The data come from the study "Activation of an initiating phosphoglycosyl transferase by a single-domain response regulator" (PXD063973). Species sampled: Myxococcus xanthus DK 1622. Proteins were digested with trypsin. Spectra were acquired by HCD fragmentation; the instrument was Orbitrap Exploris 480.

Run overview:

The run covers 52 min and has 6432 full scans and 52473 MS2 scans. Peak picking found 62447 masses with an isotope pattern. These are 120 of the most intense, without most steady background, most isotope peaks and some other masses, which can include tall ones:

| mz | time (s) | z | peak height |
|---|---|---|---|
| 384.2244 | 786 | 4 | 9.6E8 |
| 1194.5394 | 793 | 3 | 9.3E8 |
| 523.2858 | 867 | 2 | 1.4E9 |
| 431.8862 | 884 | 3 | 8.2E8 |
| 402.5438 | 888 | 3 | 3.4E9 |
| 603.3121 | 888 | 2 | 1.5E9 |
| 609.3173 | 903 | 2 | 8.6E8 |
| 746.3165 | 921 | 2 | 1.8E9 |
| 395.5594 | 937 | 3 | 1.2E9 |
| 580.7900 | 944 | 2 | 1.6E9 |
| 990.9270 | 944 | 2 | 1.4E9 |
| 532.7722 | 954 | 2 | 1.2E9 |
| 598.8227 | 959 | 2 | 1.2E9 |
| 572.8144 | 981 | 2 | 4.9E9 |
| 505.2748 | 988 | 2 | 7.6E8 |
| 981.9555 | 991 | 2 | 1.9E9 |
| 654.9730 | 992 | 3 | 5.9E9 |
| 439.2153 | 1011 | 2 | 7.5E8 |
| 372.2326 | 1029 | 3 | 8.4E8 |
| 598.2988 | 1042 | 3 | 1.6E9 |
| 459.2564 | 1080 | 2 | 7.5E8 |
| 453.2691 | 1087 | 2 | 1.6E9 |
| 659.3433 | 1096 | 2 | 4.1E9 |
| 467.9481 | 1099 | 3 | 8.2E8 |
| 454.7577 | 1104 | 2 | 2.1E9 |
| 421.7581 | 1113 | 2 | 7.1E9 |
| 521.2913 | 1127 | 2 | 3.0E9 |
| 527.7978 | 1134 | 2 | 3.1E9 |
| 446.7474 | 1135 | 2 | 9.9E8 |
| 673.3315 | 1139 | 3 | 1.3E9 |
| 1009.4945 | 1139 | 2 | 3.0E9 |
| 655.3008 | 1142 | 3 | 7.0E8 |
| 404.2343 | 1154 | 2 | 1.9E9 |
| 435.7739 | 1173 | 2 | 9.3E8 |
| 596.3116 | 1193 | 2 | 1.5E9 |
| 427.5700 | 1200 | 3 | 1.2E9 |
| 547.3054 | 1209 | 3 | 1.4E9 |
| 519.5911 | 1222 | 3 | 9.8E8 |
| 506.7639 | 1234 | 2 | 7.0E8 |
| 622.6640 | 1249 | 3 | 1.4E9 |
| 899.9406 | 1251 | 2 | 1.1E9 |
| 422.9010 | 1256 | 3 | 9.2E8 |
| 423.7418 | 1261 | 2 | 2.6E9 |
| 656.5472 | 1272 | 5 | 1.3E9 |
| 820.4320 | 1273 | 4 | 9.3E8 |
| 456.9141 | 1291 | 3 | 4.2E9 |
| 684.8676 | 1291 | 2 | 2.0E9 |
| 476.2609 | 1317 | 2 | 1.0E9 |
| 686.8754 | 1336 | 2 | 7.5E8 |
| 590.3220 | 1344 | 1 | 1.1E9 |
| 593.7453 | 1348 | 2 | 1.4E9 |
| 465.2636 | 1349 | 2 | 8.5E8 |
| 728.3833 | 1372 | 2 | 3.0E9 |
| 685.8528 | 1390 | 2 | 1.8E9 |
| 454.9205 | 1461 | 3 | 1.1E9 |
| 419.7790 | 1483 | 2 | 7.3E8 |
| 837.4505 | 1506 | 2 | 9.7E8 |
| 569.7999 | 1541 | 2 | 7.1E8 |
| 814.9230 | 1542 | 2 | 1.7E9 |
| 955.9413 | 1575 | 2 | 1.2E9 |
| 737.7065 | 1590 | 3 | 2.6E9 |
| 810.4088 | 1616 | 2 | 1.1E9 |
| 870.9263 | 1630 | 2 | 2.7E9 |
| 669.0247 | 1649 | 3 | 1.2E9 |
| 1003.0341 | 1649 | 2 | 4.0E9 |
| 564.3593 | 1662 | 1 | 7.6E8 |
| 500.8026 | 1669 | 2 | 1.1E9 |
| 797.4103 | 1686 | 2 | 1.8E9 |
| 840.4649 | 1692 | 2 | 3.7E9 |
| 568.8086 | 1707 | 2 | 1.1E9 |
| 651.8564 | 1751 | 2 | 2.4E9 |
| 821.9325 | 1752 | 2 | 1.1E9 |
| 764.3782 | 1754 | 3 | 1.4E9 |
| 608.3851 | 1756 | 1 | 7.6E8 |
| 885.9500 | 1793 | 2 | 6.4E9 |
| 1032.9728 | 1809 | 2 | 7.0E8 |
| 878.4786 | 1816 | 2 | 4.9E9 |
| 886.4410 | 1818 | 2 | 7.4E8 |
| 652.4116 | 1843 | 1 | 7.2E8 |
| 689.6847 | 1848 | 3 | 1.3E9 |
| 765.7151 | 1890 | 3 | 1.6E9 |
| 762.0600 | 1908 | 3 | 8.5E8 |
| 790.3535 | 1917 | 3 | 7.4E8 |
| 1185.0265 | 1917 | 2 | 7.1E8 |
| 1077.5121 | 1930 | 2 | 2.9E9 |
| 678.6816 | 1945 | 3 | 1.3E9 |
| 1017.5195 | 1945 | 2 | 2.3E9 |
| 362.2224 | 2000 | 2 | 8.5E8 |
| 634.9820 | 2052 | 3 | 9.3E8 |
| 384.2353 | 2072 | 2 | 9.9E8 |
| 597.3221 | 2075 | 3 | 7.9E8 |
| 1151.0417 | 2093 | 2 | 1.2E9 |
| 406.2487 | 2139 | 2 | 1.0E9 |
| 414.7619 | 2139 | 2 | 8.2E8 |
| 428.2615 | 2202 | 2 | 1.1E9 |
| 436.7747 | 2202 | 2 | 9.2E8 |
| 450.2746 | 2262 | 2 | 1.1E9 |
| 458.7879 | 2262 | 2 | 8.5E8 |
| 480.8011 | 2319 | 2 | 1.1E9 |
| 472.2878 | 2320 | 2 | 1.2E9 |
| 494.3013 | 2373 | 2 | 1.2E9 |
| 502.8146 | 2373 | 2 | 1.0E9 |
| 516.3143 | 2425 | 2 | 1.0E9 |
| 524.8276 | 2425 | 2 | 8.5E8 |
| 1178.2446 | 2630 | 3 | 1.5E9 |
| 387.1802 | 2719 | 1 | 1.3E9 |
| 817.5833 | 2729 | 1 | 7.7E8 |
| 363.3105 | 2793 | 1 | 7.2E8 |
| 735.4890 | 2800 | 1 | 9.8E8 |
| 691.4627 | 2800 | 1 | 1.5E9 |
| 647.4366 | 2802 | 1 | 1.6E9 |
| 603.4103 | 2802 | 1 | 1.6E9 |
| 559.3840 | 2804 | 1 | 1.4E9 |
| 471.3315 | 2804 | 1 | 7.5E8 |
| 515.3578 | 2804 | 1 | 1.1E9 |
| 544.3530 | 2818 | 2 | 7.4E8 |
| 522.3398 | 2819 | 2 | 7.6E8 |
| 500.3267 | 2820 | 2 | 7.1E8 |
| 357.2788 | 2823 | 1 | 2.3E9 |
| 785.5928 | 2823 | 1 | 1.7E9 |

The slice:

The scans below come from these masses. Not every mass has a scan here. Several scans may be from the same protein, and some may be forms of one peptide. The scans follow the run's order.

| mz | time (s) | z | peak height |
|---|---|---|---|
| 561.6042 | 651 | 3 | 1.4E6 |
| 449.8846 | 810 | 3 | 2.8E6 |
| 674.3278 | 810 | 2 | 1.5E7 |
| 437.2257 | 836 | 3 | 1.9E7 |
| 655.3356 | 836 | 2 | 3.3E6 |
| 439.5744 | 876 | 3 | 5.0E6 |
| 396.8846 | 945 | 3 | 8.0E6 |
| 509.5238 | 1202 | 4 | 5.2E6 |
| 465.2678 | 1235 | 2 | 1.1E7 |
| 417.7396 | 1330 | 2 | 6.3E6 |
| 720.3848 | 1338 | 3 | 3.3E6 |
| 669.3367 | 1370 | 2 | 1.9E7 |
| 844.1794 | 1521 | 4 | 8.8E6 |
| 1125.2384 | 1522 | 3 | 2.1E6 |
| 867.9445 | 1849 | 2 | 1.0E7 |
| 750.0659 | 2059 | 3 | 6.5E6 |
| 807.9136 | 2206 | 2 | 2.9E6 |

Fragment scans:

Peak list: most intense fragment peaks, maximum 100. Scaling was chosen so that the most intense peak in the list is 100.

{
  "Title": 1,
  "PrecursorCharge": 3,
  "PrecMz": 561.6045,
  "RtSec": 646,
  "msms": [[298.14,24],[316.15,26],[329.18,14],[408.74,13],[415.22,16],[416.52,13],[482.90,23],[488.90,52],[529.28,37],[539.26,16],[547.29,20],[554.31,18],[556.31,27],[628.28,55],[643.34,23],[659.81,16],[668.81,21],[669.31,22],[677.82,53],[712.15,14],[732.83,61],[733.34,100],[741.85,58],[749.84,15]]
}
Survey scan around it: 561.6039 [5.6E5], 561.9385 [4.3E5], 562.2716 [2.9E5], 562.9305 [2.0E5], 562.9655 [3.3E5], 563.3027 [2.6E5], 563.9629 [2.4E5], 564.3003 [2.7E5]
Matched peaks:
mz,ion
329.18,b(3)
556.31,y(5)
628.28,y(12)++
643.34,y(6)
668.81,y(13)-H2O++
669.31,y(13)-H2O++ isotope
677.82,y(13)++
733.34,y(14)-NH3++
741.85,y(14)++
Possible sequences:
  SIQVSGHTDDSPPSQK (probable, 90%)

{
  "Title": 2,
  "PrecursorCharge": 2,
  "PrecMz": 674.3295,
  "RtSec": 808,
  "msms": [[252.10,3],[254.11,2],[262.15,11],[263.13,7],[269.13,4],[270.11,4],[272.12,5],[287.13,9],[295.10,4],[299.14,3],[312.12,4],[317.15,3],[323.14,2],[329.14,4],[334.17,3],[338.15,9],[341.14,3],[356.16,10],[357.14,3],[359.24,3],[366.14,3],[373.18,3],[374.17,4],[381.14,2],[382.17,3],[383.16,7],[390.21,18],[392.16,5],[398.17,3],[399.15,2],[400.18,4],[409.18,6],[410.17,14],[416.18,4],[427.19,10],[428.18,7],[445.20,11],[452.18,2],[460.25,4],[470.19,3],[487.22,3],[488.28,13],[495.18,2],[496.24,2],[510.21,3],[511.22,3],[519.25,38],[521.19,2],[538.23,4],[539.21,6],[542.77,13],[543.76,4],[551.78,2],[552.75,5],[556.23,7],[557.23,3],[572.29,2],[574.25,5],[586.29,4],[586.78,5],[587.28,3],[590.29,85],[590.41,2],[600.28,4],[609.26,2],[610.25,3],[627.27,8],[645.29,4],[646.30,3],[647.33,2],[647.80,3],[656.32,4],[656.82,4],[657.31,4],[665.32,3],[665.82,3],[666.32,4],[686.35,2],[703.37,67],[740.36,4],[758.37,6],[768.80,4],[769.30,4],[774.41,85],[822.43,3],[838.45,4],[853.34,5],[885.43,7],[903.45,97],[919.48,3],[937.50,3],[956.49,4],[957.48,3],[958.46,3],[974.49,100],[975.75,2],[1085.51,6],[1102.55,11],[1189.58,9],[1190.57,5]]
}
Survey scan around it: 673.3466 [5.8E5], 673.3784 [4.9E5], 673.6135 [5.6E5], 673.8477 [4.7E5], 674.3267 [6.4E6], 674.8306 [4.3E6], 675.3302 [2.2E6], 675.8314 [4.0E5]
Matched peaks:
mz,ion
254.11,internal-AEA-H2O
262.15,y(2)
269.13,internal-SQA-H2O
272.12,internal-AEA
287.13,internal-SQA
299.14,internal-TSQ-H2O
317.15,internal-TSQ
329.14,internal-QAE
356.16,b(4)-H2O
357.14,b(4)-NH3
373.18,y(3)-NH3
374.17,b(4)
390.21,y(3)
400.18,internal-QAEA
416.18,internal-SQAE
427.19,b(5)-H2O
428.18,b(5)-NH3
445.20,b(5)
519.25,y(4)
542.77,y(10)-H2O++
551.78,y(10)++
556.23,b(6)-H2O
574.25,b(6)
586.29,y(11)-H2O++
586.78,y(11)-NH3++
590.29,y(5)
627.27,b(7)-H2O
645.29,b(7)
665.32,p-H2O++
665.82,p-H2O++ isotope
686.35,y(6)-NH3
703.37,y(6)
740.36,b(8)-H2O
758.37,b(8)
774.41,y(7)
903.45,y(8)
956.49,y(9)-H2O
958.46,b(10)
974.49,y(9)
1085.51,y(10)-NH3
1102.55,y(10)
1189.58,y(11)
Possible sequences:
  GTSQAEALAEQSR (confident, 99%)

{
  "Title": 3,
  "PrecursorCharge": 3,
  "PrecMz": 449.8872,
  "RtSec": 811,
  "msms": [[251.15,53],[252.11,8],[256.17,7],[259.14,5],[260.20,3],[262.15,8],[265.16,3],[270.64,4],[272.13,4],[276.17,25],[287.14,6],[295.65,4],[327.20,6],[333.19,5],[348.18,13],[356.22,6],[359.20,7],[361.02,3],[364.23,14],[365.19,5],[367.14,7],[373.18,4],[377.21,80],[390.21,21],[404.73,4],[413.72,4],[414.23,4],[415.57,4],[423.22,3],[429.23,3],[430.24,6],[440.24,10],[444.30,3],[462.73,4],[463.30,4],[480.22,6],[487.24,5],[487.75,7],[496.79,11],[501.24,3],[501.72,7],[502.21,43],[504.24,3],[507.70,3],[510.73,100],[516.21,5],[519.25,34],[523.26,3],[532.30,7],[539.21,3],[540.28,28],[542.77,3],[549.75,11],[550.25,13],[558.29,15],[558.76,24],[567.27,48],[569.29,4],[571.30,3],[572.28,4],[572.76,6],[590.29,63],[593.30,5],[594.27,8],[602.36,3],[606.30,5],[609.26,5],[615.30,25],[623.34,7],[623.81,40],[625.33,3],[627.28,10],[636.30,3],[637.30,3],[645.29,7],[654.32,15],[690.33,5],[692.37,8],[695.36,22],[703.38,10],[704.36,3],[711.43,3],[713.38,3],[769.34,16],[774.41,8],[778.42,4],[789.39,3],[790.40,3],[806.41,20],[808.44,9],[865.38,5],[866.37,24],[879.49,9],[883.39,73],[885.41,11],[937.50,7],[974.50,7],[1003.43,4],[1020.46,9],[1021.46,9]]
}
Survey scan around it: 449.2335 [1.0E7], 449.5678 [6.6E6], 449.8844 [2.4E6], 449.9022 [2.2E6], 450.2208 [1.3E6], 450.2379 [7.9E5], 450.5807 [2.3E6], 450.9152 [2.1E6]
The same neutral mass as scan 2, at another charge and at about the same time. The peaks in common include that scan's b(7), y(2), y(3), y(4), y(5), y(6) and y(7).
Matched peaks:
mz,ion
262.15,y(2)
287.14,y(5)-NH3++
295.65,y(5)++
373.18,y(3)-NH3
390.21,y(3)
487.75,y(9)++
501.24,y(4)-H2O
519.25,y(4)
542.77,y(10)-H2O++
572.28,y(5)-H2O
590.29,y(5)
645.29,b(7)
703.38,y(6)
774.41,y(7)
Possible sequences:
  GTSQAEALAEQSR (confident, 99%)
Looks chimeric with: SQAALAIHQASPR (3+), giving y(3) 359.20, y(4) 430.24, y(6) 695.36, y(7) 808.44, y(8) 879.49

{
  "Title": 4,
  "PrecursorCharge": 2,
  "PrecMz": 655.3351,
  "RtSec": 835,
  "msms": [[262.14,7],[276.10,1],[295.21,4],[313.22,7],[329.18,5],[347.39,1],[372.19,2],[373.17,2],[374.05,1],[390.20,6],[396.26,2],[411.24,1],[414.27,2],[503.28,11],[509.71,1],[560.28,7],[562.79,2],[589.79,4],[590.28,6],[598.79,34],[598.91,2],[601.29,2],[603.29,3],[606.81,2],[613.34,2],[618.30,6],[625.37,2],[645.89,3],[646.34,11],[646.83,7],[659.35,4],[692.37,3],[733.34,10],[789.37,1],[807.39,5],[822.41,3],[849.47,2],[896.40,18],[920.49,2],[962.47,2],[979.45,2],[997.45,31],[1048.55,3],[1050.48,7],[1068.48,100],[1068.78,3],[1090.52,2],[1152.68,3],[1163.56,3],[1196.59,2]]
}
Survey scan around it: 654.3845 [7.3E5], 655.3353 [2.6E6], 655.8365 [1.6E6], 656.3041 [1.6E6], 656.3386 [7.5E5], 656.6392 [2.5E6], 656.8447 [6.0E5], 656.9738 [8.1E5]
Matched peaks:
mz,ion
262.14,y(2)
295.21,b(3)-H2O
313.22,b(3)
372.19,y(3)-H2O
373.17,y(3)-NH3
390.20,y(3)
396.26,b(4)-H2O
414.27,b(4)
503.28,y(4)
589.79,y(10)-H2O++
590.28,y(10)-NH3++
598.79,y(10)++
601.29,y(5)-NH3
618.30,y(5)
646.34,p-H2O++
646.83,p-NH3++
692.37,b(6)
733.34,y(6)
789.37,b(7)-H2O
807.39,b(7)
896.40,y(7)
920.49,b(8)
979.45,y(8)-H2O
997.45,y(8)
1050.48,y(9)-H2O
1068.48,y(9)
1163.56,b(10)
1196.59,y(10)
Possible sequences:
  LKATYDDLQDK (confident, 99%)

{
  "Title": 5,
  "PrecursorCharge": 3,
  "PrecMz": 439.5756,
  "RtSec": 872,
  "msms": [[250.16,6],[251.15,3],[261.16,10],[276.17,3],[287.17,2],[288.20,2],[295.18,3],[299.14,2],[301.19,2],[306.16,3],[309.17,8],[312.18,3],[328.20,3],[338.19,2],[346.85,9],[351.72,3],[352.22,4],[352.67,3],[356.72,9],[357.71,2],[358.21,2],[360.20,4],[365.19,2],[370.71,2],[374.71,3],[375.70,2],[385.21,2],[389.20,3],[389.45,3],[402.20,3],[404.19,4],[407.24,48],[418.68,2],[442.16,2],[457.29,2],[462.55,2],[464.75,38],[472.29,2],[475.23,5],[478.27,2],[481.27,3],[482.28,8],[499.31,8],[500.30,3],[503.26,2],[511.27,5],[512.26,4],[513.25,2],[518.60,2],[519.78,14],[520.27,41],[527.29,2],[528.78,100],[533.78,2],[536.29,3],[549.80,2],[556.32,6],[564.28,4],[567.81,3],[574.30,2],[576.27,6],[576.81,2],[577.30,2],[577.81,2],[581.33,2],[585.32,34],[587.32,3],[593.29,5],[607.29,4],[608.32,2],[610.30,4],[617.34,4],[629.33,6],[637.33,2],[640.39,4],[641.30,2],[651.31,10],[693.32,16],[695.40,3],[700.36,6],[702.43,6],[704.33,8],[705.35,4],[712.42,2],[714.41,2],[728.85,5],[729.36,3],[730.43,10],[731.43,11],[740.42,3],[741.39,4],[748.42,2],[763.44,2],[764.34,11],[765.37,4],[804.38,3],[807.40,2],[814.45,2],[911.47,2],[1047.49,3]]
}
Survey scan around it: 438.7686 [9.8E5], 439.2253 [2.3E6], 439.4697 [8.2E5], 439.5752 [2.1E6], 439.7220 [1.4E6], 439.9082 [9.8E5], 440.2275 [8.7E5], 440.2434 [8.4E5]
Matched peaks:
mz,ion
250.16,y(4)++
261.16,b(2)
328.20,y(6)++
356.72,y(7)++
407.24,y(8)++
464.75,y(9)++
482.28,y(4)-NH3
499.31,y(4)
519.78,y(10)-H2O++
520.27,y(10)-NH3++
528.78,y(10)++
576.81,y(11)-NH3++
585.32,y(11)++
712.42,y(7)
911.47,y(9)-NH3
Possible sequences:
  FLQDTGGVPARR (confident, 99%)

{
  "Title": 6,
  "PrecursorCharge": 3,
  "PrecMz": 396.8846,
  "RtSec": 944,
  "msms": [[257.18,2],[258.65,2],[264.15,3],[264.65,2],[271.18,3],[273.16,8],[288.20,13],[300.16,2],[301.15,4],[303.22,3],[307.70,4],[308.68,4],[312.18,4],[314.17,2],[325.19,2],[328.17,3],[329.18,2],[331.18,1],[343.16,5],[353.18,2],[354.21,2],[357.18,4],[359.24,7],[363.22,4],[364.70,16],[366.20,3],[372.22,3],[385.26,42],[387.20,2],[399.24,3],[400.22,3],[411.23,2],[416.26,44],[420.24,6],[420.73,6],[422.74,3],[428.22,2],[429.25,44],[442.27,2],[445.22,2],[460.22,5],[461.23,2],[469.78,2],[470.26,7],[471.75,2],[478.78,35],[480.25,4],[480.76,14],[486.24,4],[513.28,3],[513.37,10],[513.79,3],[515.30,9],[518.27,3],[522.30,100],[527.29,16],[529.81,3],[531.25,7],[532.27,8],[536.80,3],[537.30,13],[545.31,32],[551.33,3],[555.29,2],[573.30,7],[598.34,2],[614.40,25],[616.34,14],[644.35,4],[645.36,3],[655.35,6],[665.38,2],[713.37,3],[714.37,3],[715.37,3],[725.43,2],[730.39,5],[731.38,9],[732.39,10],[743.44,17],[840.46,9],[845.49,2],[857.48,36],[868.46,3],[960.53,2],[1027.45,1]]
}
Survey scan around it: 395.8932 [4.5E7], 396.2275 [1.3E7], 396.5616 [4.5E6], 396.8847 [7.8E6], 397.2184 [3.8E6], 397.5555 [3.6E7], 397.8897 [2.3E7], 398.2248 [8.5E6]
Matched peaks:
mz,ion
264.15,y(5)-H2O++
271.18,y(2)-NH3
273.16,y(5)++
288.20,y(2)
300.16,y(6)-NH3++
308.68,y(6)++
314.17,internal-AEI
329.18,internal-KAE
331.18,b(3)
359.24,y(3)
387.20,b(7)++
399.24,y(4)-NH3
416.26,y(4)
420.73,y(8)-H2O++
442.27,internal-KAEI
460.22,b(4)
527.29,y(5)-H2O
545.31,y(5)
555.29,b(5)-H2O
573.30,b(5)
598.34,y(6)-H2O
616.34,y(6)
644.35,b(6)
840.46,y(8)-H2O
Possible sequences:
  MKAEIAEGAIR (confident, 99%)

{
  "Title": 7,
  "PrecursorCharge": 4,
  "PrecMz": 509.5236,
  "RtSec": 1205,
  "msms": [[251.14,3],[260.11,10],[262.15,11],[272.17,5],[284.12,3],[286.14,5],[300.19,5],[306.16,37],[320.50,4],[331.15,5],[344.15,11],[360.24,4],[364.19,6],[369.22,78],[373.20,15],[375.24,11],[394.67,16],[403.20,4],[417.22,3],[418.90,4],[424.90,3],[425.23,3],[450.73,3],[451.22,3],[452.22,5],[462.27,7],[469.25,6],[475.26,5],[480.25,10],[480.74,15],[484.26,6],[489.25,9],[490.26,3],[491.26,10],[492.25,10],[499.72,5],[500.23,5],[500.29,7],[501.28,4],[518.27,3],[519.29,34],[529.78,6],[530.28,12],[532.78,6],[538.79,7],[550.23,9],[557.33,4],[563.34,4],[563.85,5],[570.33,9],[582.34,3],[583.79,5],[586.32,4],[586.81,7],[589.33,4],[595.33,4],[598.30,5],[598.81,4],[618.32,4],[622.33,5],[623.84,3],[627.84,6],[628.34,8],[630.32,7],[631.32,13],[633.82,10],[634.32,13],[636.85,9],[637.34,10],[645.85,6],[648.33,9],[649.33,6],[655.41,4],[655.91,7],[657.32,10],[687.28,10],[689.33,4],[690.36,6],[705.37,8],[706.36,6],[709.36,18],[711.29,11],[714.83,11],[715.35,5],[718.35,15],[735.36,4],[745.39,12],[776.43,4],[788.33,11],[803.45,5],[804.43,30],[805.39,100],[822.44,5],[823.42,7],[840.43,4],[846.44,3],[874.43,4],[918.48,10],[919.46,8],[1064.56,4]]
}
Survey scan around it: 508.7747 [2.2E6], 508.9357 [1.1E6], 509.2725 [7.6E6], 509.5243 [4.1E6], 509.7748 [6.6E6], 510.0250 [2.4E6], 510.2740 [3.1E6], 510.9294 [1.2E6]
Matched peaks:
mz,ion
251.14,y(5)-H2O++
262.15,y(2)
284.12,internal-PEG
364.19,y(7)-H2O++
373.20,y(7)++
375.24,y(3)
462.27,y(4)
480.25,b(9)-H2O++
480.74,b(9)-NH3++
489.25,b(9)++
500.23,b(4)
501.28,y(5)-H2O
519.29,y(5)
529.78,b(10)-H2O++
530.28,b(10)-NH3++
538.79,b(10)++
586.32,b(11)-H2O++
586.81,b(11)-NH3++
589.33,y(11)-H2O++
595.33,b(11)++
630.32,y(6)-H2O
636.85,b(12)-H2O++
637.34,b(12)-NH3++
645.85,b(12)++
648.33,y(6)
745.39,y(7)
823.42,b(8)-NH3
840.43,b(8)
846.44,y(8)
Possible sequences:
  QYAHAAVVHVLTPEGSISR (confident, 99%)

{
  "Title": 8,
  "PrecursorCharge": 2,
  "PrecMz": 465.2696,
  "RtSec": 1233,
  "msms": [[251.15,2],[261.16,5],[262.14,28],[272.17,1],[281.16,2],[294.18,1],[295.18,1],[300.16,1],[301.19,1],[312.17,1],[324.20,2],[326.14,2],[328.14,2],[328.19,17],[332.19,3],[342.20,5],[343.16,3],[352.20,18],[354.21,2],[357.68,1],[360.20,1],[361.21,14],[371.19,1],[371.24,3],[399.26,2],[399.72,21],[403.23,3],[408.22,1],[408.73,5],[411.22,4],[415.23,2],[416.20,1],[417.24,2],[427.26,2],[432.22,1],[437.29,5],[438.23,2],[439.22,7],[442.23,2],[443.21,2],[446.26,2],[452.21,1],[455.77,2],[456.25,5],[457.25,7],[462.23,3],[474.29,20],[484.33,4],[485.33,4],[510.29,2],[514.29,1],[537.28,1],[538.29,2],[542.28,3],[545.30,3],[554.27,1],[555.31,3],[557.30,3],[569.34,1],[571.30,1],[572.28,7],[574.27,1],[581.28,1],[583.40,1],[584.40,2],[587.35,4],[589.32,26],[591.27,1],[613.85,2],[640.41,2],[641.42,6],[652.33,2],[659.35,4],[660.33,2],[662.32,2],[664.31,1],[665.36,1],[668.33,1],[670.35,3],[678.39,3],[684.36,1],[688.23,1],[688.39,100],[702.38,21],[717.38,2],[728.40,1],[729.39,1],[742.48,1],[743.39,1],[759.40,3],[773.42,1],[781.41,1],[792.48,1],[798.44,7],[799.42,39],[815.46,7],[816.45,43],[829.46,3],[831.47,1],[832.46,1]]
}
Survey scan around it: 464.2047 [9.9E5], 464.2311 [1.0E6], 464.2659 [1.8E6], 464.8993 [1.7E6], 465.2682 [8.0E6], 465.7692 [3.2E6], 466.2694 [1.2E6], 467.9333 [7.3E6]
Matched peaks:
mz,ion
262.14,y(2)
328.19,internal-VDL
343.16,internal-QVD
361.21,y(3)
399.72,y(7)-H2O++
408.73,y(7)++
427.26,internal-VDLV
438.23,b(4)-H2O
439.22,b(4)-NH3
443.21,internal-DLVD
456.25,b(4)
474.29,y(4)
589.32,y(5)
688.39,y(6)
798.44,y(7)-H2O
799.42,y(7)-NH3
816.45,y(7)
Possible sequences:
  IQVDLVDK (confident, 99%)

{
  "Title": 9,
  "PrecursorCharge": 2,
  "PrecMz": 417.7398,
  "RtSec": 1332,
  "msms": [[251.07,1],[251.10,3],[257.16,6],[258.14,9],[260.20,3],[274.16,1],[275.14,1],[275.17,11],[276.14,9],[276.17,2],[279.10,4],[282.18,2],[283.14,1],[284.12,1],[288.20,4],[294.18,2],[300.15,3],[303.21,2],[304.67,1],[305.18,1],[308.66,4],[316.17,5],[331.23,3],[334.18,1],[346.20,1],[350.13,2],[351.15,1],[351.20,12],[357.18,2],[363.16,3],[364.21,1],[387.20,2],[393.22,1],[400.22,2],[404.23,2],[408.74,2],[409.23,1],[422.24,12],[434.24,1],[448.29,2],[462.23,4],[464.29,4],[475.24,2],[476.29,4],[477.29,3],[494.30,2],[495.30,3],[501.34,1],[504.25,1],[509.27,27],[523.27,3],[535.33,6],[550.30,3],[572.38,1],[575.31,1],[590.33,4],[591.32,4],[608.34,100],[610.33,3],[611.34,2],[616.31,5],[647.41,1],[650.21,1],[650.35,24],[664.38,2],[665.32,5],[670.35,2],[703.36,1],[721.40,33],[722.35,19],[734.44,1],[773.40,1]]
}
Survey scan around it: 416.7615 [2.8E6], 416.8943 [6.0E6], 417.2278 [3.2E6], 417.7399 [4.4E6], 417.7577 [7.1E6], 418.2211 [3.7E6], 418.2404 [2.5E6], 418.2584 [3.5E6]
Matched peaks:
mz,ion
276.17,y(2)-H2O
294.18,y(2)
300.15,b(3)
334.18,y(3)-NH3
351.20,y(3)
357.18,internal-DALG
408.74,p-H2O++
464.29,y(4)
535.33,y(5)
650.35,y(6)
Possible sequences:
  LADALGFK (confident, 99%)

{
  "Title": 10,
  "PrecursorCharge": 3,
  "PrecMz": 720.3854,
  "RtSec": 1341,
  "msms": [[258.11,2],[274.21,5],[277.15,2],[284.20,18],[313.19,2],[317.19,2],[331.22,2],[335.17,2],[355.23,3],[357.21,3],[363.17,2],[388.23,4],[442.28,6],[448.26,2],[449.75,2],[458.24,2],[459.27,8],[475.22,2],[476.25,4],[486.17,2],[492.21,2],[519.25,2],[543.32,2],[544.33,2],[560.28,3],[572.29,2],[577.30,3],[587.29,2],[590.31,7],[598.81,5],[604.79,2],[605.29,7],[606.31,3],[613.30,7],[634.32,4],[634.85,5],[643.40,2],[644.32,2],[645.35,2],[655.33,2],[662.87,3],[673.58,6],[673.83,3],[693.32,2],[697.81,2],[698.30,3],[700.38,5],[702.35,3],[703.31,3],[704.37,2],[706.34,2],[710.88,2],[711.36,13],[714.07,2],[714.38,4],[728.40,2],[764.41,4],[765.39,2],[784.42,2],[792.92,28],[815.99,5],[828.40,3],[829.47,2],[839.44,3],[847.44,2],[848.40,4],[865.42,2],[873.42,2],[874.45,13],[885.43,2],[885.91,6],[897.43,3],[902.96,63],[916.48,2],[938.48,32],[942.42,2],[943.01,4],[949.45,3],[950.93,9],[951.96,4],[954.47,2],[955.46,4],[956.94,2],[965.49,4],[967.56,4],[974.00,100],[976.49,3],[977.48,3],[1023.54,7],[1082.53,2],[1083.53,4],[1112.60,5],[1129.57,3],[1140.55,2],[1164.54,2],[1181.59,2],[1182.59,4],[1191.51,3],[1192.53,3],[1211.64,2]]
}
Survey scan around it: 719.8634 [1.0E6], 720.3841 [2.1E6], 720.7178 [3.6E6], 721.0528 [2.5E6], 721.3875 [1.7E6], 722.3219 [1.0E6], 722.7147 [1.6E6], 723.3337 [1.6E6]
Matched peaks:
mz,ion
284.20,b(3)
355.23,b(4)
363.17,internal-AAGY
442.28,y(4)
449.75,y(9)-H2O++
543.32,y(5)
634.85,y(12)++
700.38,y(13)++
714.38,p-H2O+++
728.40,y(7)
764.41,y(14)++
792.92,y(15)++
873.42,b(9)-H2O
874.45,y(16)++
902.96,y(17)++
916.48,y(9)
938.48,y(18)++
965.49,y(19)-NH3++
974.00,y(19)++
1023.54,y(20)++
1112.60,y(11)
Possible sequences:
  LVAAGYGQMRPVSTNATPLGR (confident, 99%)

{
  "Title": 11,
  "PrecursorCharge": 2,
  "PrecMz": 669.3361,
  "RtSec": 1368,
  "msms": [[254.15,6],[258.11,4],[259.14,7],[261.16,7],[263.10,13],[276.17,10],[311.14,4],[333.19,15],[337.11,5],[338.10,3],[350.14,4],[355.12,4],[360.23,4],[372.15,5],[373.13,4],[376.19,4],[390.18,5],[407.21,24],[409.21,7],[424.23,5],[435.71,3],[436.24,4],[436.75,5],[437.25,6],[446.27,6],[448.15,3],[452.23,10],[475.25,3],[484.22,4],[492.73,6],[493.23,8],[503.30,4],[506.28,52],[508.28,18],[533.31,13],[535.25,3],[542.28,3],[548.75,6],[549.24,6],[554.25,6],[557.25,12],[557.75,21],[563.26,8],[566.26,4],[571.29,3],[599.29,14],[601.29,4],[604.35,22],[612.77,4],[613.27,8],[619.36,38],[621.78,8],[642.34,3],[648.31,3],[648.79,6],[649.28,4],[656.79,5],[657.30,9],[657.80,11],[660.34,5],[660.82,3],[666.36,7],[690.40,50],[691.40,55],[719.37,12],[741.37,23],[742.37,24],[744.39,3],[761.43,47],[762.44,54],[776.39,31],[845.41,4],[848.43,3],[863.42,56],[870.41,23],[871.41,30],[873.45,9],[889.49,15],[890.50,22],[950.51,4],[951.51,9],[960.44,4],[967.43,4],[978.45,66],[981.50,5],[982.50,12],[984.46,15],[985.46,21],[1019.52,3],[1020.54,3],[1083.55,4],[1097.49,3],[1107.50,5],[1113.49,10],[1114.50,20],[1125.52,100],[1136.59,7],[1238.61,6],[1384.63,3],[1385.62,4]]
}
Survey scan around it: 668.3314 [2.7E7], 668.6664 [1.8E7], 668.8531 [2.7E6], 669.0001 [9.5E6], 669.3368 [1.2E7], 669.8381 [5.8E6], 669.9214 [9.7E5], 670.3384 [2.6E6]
Matched peaks:
mz,ion
333.19,y(3)
350.14,internal-FDS
360.23,b(3)
376.19,internal-LFD
446.27,y(4)
475.25,b(4)
533.31,y(5)
554.25,y(11)-H2O++
563.26,y(11)++
601.29,b(6)-H2O
604.35,y(6)
660.34,p-H2O++
660.82,p-NH3++
719.37,y(7)
776.39,y(8)
845.41,y(9)-H2O
863.42,y(9)
960.44,y(10)-H2O
978.45,y(10)
1107.50,y(11)-H2O
1125.52,y(11)
1238.61,y(12)
Possible sequences:
  VLFDSGDASISAR (confident, 99%)
Looks chimeric with: SGVAHFAAENEQAAIVMTR (3+), giving y(2) 276.17, y(3) 407.21, b(5) 452.23, y(4) 506.28, b(6) 599.29, y(5) 619.36, y(6) 690.40, b(8) 741.37, y(7) 761.43, b(9) 870.41, y(8) 889.49, b(10) 984.46, b(11) 1113.49

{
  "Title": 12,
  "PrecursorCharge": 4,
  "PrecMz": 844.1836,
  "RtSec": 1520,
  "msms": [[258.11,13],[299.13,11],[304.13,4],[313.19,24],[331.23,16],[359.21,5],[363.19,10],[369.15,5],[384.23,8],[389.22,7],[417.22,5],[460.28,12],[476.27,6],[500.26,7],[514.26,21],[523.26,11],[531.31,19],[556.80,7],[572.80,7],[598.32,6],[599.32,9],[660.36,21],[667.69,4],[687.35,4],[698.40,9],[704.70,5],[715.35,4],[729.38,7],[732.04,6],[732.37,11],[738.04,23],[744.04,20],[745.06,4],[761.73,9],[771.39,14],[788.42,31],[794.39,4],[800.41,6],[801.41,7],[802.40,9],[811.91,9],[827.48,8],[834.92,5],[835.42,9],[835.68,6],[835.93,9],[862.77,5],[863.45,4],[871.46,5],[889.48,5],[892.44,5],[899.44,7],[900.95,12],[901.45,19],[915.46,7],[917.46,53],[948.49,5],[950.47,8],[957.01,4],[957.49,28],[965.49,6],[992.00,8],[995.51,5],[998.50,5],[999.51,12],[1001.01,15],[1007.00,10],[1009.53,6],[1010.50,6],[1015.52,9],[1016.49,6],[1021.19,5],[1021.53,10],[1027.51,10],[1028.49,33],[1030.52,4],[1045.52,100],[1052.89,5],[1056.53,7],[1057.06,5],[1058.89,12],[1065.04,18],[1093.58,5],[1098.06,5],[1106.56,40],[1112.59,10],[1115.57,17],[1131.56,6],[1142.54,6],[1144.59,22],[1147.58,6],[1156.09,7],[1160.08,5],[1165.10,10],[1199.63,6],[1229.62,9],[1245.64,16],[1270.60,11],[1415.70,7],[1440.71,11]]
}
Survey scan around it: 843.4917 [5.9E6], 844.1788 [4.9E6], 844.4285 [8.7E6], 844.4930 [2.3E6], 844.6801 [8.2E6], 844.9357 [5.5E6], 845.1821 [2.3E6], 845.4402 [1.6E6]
Matched peaks:
mz,ion
258.11,internal-EQ
313.19,b(3)
331.23,y(3)
384.23,b(4)
460.28,y(4)
500.26,b(9)++
514.26,y(9)-H2O++
523.26,y(9)++
531.31,y(5)
556.80,b(10)++
572.80,y(10)++
660.36,y(6)
667.69,b(18)+++
687.35,y(12)++
744.04,b(20)+++
771.39,y(7)-NH3
788.42,y(7)
862.77,b(23)+++
871.46,b(8)
892.44,b(16)-NH3++
899.44,y(8)-H2O
900.95,b(16)++
901.45,b(16)++ isotope
917.46,y(8)
948.49,b(17)-H2O++
957.49,b(17)++
992.00,b(18)-H2O++
999.51,b(9)
1001.01,b(18)++
1021.19,y(27)+++
1021.53,y(27)+++ isotope
1027.51,y(9)-H2O
1028.49,y(9)-NH3
1045.52,y(9)
1056.53,b(19)-NH3++
1058.89,y(28)+++
1065.04,b(19)++
1106.56,b(20)-H2O++
1112.59,b(10)
1115.57,b(20)++
1131.56,y(20)++
1144.59,y(10)
1156.09,b(21)-H2O++
1165.10,b(21)++
1199.63,b(11)
1245.64,y(11)
1415.70,b(13)
Possible sequences:
  AQLATEKEQLSSEKEQLSQTVQEQEAELAK (confident, 99%)

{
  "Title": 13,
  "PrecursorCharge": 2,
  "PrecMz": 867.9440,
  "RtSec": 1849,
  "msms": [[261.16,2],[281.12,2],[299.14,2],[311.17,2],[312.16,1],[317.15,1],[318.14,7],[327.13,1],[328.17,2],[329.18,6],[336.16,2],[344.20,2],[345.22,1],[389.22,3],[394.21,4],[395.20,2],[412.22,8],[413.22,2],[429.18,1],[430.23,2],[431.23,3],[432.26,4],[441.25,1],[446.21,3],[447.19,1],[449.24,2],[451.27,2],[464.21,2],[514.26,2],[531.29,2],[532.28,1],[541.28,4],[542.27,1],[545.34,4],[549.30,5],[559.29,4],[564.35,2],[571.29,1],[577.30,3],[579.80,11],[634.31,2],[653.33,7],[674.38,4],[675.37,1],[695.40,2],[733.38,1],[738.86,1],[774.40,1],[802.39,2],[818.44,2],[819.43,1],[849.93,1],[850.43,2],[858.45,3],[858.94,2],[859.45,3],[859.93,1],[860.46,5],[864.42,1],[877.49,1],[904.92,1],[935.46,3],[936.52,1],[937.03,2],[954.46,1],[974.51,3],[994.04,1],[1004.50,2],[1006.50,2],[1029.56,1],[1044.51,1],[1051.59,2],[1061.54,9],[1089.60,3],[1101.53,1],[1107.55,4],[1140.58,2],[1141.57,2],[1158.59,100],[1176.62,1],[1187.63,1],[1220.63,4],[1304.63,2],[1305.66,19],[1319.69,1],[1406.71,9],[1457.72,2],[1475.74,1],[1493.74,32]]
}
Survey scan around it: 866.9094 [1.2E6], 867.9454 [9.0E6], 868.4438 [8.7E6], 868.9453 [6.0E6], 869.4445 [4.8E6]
Matched peaks:
mz,ion
281.12,internal-PSN-H2O
299.14,internal-PSN
311.17,b(3)-H2O
312.16,b(3)-NH3
317.15,internal-QST
318.14,internal-STF-H2O
329.18,b(3)
336.16,internal-STF
345.22,y(3)
412.22,b(4)-H2O
430.23,b(4)
432.26,y(4)
446.21,internal-FPSN
464.21,internal-QSTF
545.34,y(5)
549.30,a(5)
559.29,b(5)-H2O
571.29,y(10)-NH3++
577.30,b(5)
579.80,y(10)++
653.33,y(11)++
674.38,y(6)
738.86,y(13)-NH3++
802.39,y(14)-H2O++
858.94,p-H2O++
860.46,y(7)
974.51,y(8)
1044.51,y(9)-NH3
1061.54,y(9)
1140.58,y(10)-H2O
1141.57,y(10)-NH3
1158.59,y(10)
1305.66,y(11)
1406.71,y(12)
1475.74,y(13)-H2O
1493.74,y(13)
Possible sequences:
  LQSTFPSNWELSVAR (confident, 99%)

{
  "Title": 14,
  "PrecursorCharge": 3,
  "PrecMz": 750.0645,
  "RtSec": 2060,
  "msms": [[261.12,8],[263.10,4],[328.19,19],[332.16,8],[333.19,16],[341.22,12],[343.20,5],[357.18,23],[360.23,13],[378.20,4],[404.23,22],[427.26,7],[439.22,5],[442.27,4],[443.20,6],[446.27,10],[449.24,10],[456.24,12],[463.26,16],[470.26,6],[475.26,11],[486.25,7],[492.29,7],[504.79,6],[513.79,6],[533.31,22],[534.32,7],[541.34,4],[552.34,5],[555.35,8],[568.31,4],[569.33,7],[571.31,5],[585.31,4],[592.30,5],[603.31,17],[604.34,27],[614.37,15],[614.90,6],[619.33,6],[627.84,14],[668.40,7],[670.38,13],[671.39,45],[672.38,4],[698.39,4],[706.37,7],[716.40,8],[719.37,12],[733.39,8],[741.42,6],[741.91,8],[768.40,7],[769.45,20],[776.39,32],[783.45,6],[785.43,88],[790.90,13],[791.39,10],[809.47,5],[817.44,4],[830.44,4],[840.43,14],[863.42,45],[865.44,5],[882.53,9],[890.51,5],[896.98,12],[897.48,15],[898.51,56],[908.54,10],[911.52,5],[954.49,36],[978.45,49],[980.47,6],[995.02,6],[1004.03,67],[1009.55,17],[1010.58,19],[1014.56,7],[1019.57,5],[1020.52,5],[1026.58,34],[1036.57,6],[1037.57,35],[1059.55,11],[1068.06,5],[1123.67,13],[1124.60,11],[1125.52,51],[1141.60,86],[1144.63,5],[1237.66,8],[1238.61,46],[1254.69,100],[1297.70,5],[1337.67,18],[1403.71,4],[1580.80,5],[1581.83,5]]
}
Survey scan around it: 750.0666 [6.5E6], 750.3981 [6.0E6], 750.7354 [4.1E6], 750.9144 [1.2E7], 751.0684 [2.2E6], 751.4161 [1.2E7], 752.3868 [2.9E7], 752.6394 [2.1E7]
Relative to scan 11, this peptide measures about 910.51 Da heavier. Shared peaks include scan 11's y(5), y(6), y(7), y(8), y(9), y(10), y(11) and y(12).
Matched peaks:
mz,ion
328.19,internal-VDL
333.19,y(3)
341.22,b(3)
343.20,internal-VDK
427.26,internal-VDLV
439.22,b(4)-NH3
442.27,internal-VDKV
446.27,y(4)
456.24,b(4)
533.31,y(5)
569.33,b(5)
604.34,y(6)
668.40,b(6)
719.37,y(7)
733.39,y(14)++
776.39,y(8)
790.90,y(15)++
840.43,y(16)++
863.42,y(9)
896.98,y(17)++
897.48,y(17)++ isotope
911.52,b(8)
954.49,y(18)++
978.45,y(10)
995.02,y(19)-H2O++
1004.03,y(19)++
1010.58,b(9)
1059.55,y(20)-NH3++
1068.06,y(20)++
1123.67,b(10)
1125.52,y(11)
1238.61,y(12)
1337.67,y(13)
1580.80,y(15)
Possible sequences:
  IQVDLVDKVLFDSGDASISAR (confident, 99%)
Looks chimeric with: FVLDQINGPLWAK (2+), giving b(3) 360.23, y(3) 404.23, b(4) 475.26, b(5) 603.31, y(5) 614.37, y(6) 671.39, y(7) 785.43, b(7) 830.44, y(8) 898.51, y(9) 1026.58, y(10) 1141.60, y(11) 1254.69

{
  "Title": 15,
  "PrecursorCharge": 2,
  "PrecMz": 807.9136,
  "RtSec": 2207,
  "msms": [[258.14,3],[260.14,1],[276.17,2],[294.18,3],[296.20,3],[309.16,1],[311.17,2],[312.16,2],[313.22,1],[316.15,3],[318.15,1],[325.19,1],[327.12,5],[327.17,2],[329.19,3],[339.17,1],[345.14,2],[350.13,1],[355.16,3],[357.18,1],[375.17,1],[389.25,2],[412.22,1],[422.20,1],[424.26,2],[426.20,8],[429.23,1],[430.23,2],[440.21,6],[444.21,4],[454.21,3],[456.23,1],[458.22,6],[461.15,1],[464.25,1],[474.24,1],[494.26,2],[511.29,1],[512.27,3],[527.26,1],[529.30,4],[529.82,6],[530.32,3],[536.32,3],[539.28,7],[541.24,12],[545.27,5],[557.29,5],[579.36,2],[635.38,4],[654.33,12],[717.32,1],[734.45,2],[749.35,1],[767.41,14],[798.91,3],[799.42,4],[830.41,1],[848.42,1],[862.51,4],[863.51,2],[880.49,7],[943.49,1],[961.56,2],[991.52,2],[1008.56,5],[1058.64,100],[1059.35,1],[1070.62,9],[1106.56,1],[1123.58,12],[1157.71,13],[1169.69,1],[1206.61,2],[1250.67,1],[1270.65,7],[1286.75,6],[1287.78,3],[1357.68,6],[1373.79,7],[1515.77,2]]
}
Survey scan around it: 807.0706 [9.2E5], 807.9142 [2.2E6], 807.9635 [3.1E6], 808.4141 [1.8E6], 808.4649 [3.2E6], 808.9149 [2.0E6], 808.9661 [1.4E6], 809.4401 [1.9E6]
Matched peaks:
mz,ion
258.14,b(3)
294.18,y(2)
327.17,b(4)-H2O
350.13,internal-SFD
357.18,internal-DQI
454.21,y(3)
474.24,b(5)-H2O
541.24,y(4)
654.33,y(5)
717.32,b(7)-H2O
767.41,y(6)
798.91,p-H2O++
799.42,p-H2O++ isotope
830.41,b(8)-H2O
848.42,b(8)
880.49,y(7)
943.49,b(9)-H2O
991.52,y(8)-NH3
1008.56,y(8)
1106.56,y(9)-NH3
1123.58,y(9)
1270.65,y(10)
1357.68,y(11)
1515.77,y(13)
Possible sequences:
  VGTSFDQIILSC[Carbamidomethyl]FK (confident, 99%)

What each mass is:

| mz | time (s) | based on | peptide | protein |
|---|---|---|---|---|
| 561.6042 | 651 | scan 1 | SIQVSGHTDDSPPSQK | Chemotaxis MotB protein (Q1CWS3) |
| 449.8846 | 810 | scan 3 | GTSQAEALAEQSR | Chemotaxis MotB protein (Q1CWS3) |
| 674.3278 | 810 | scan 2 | GTSQAEALAEQSR | Chemotaxis MotB protein (Q1CWS3) |
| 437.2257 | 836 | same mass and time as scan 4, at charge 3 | LKATYDDLQDK | Chemotaxis MotB protein (Q1CWS3) |
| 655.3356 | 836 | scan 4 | LKATYDDLQDK | Chemotaxis MotB protein (Q1CWS3) |
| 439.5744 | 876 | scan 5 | FLQDTGGVPARR | Chemotaxis MotB protein (Q1CWS3) |
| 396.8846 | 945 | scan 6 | MKAEIAEGAIR | Chemotaxis MotB protein (Q1CWS3) |
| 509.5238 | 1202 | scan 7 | QYAHAAVVHVLTPEGSISR | Photosynthetic protein synthase I (Q1CZF3) |
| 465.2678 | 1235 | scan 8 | IQVDLVDK | Chemotaxis MotB protein (Q1CWS3) |
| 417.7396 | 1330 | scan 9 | LADALGFK | Photosynthetic protein synthase I (Q1CZF3) |
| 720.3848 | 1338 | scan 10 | LVAAGYGQMRPVSTNATPLGR | Chemotaxis MotB protein (Q1CWS3) |
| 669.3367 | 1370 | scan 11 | VLFDSGDASISAR | Chemotaxis MotB protein (Q1CWS3) |
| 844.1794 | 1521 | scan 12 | AQLATEKEQLSSEKEQLSQTVQEQEAELAK | Chemotaxis MotB protein (Q1CWS3) |
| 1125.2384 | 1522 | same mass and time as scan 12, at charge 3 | AQLATEKEQLSSEKEQLSQTVQEQEAELAK | Chemotaxis MotB protein (Q1CWS3) |
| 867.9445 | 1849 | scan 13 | LQSTFPSNWELSVAR | Chemotaxis MotB protein (Q1CWS3) |
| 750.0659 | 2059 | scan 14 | IQVDLVDKVLFDSGDASISAR | Chemotaxis MotB protein (Q1CWS3) |
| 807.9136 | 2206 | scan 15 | VGTSFDQIILSC[Carbamidomethyl]FK | Photosynthetic protein synthase I (Q1CZF3) |

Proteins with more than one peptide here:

- Scans 1, 2, 3, 4, 5, 6, 8, 10, 11, 12, 13 and 14: 11 peptides of Chemotaxis MotB protein (MXAN_7037, Q1CWS3). These scans cover residues 39-51, 83-134, 142-162, 181-211 and 218-250 of its 295 residues.
- Scans 7, 9 and 15: 3 peptides of Photosynthetic protein synthase I (MXAN_6085, Q1CZF3). These scans cover residues 177-184, 193-211 and 235-248 of its 293 residues.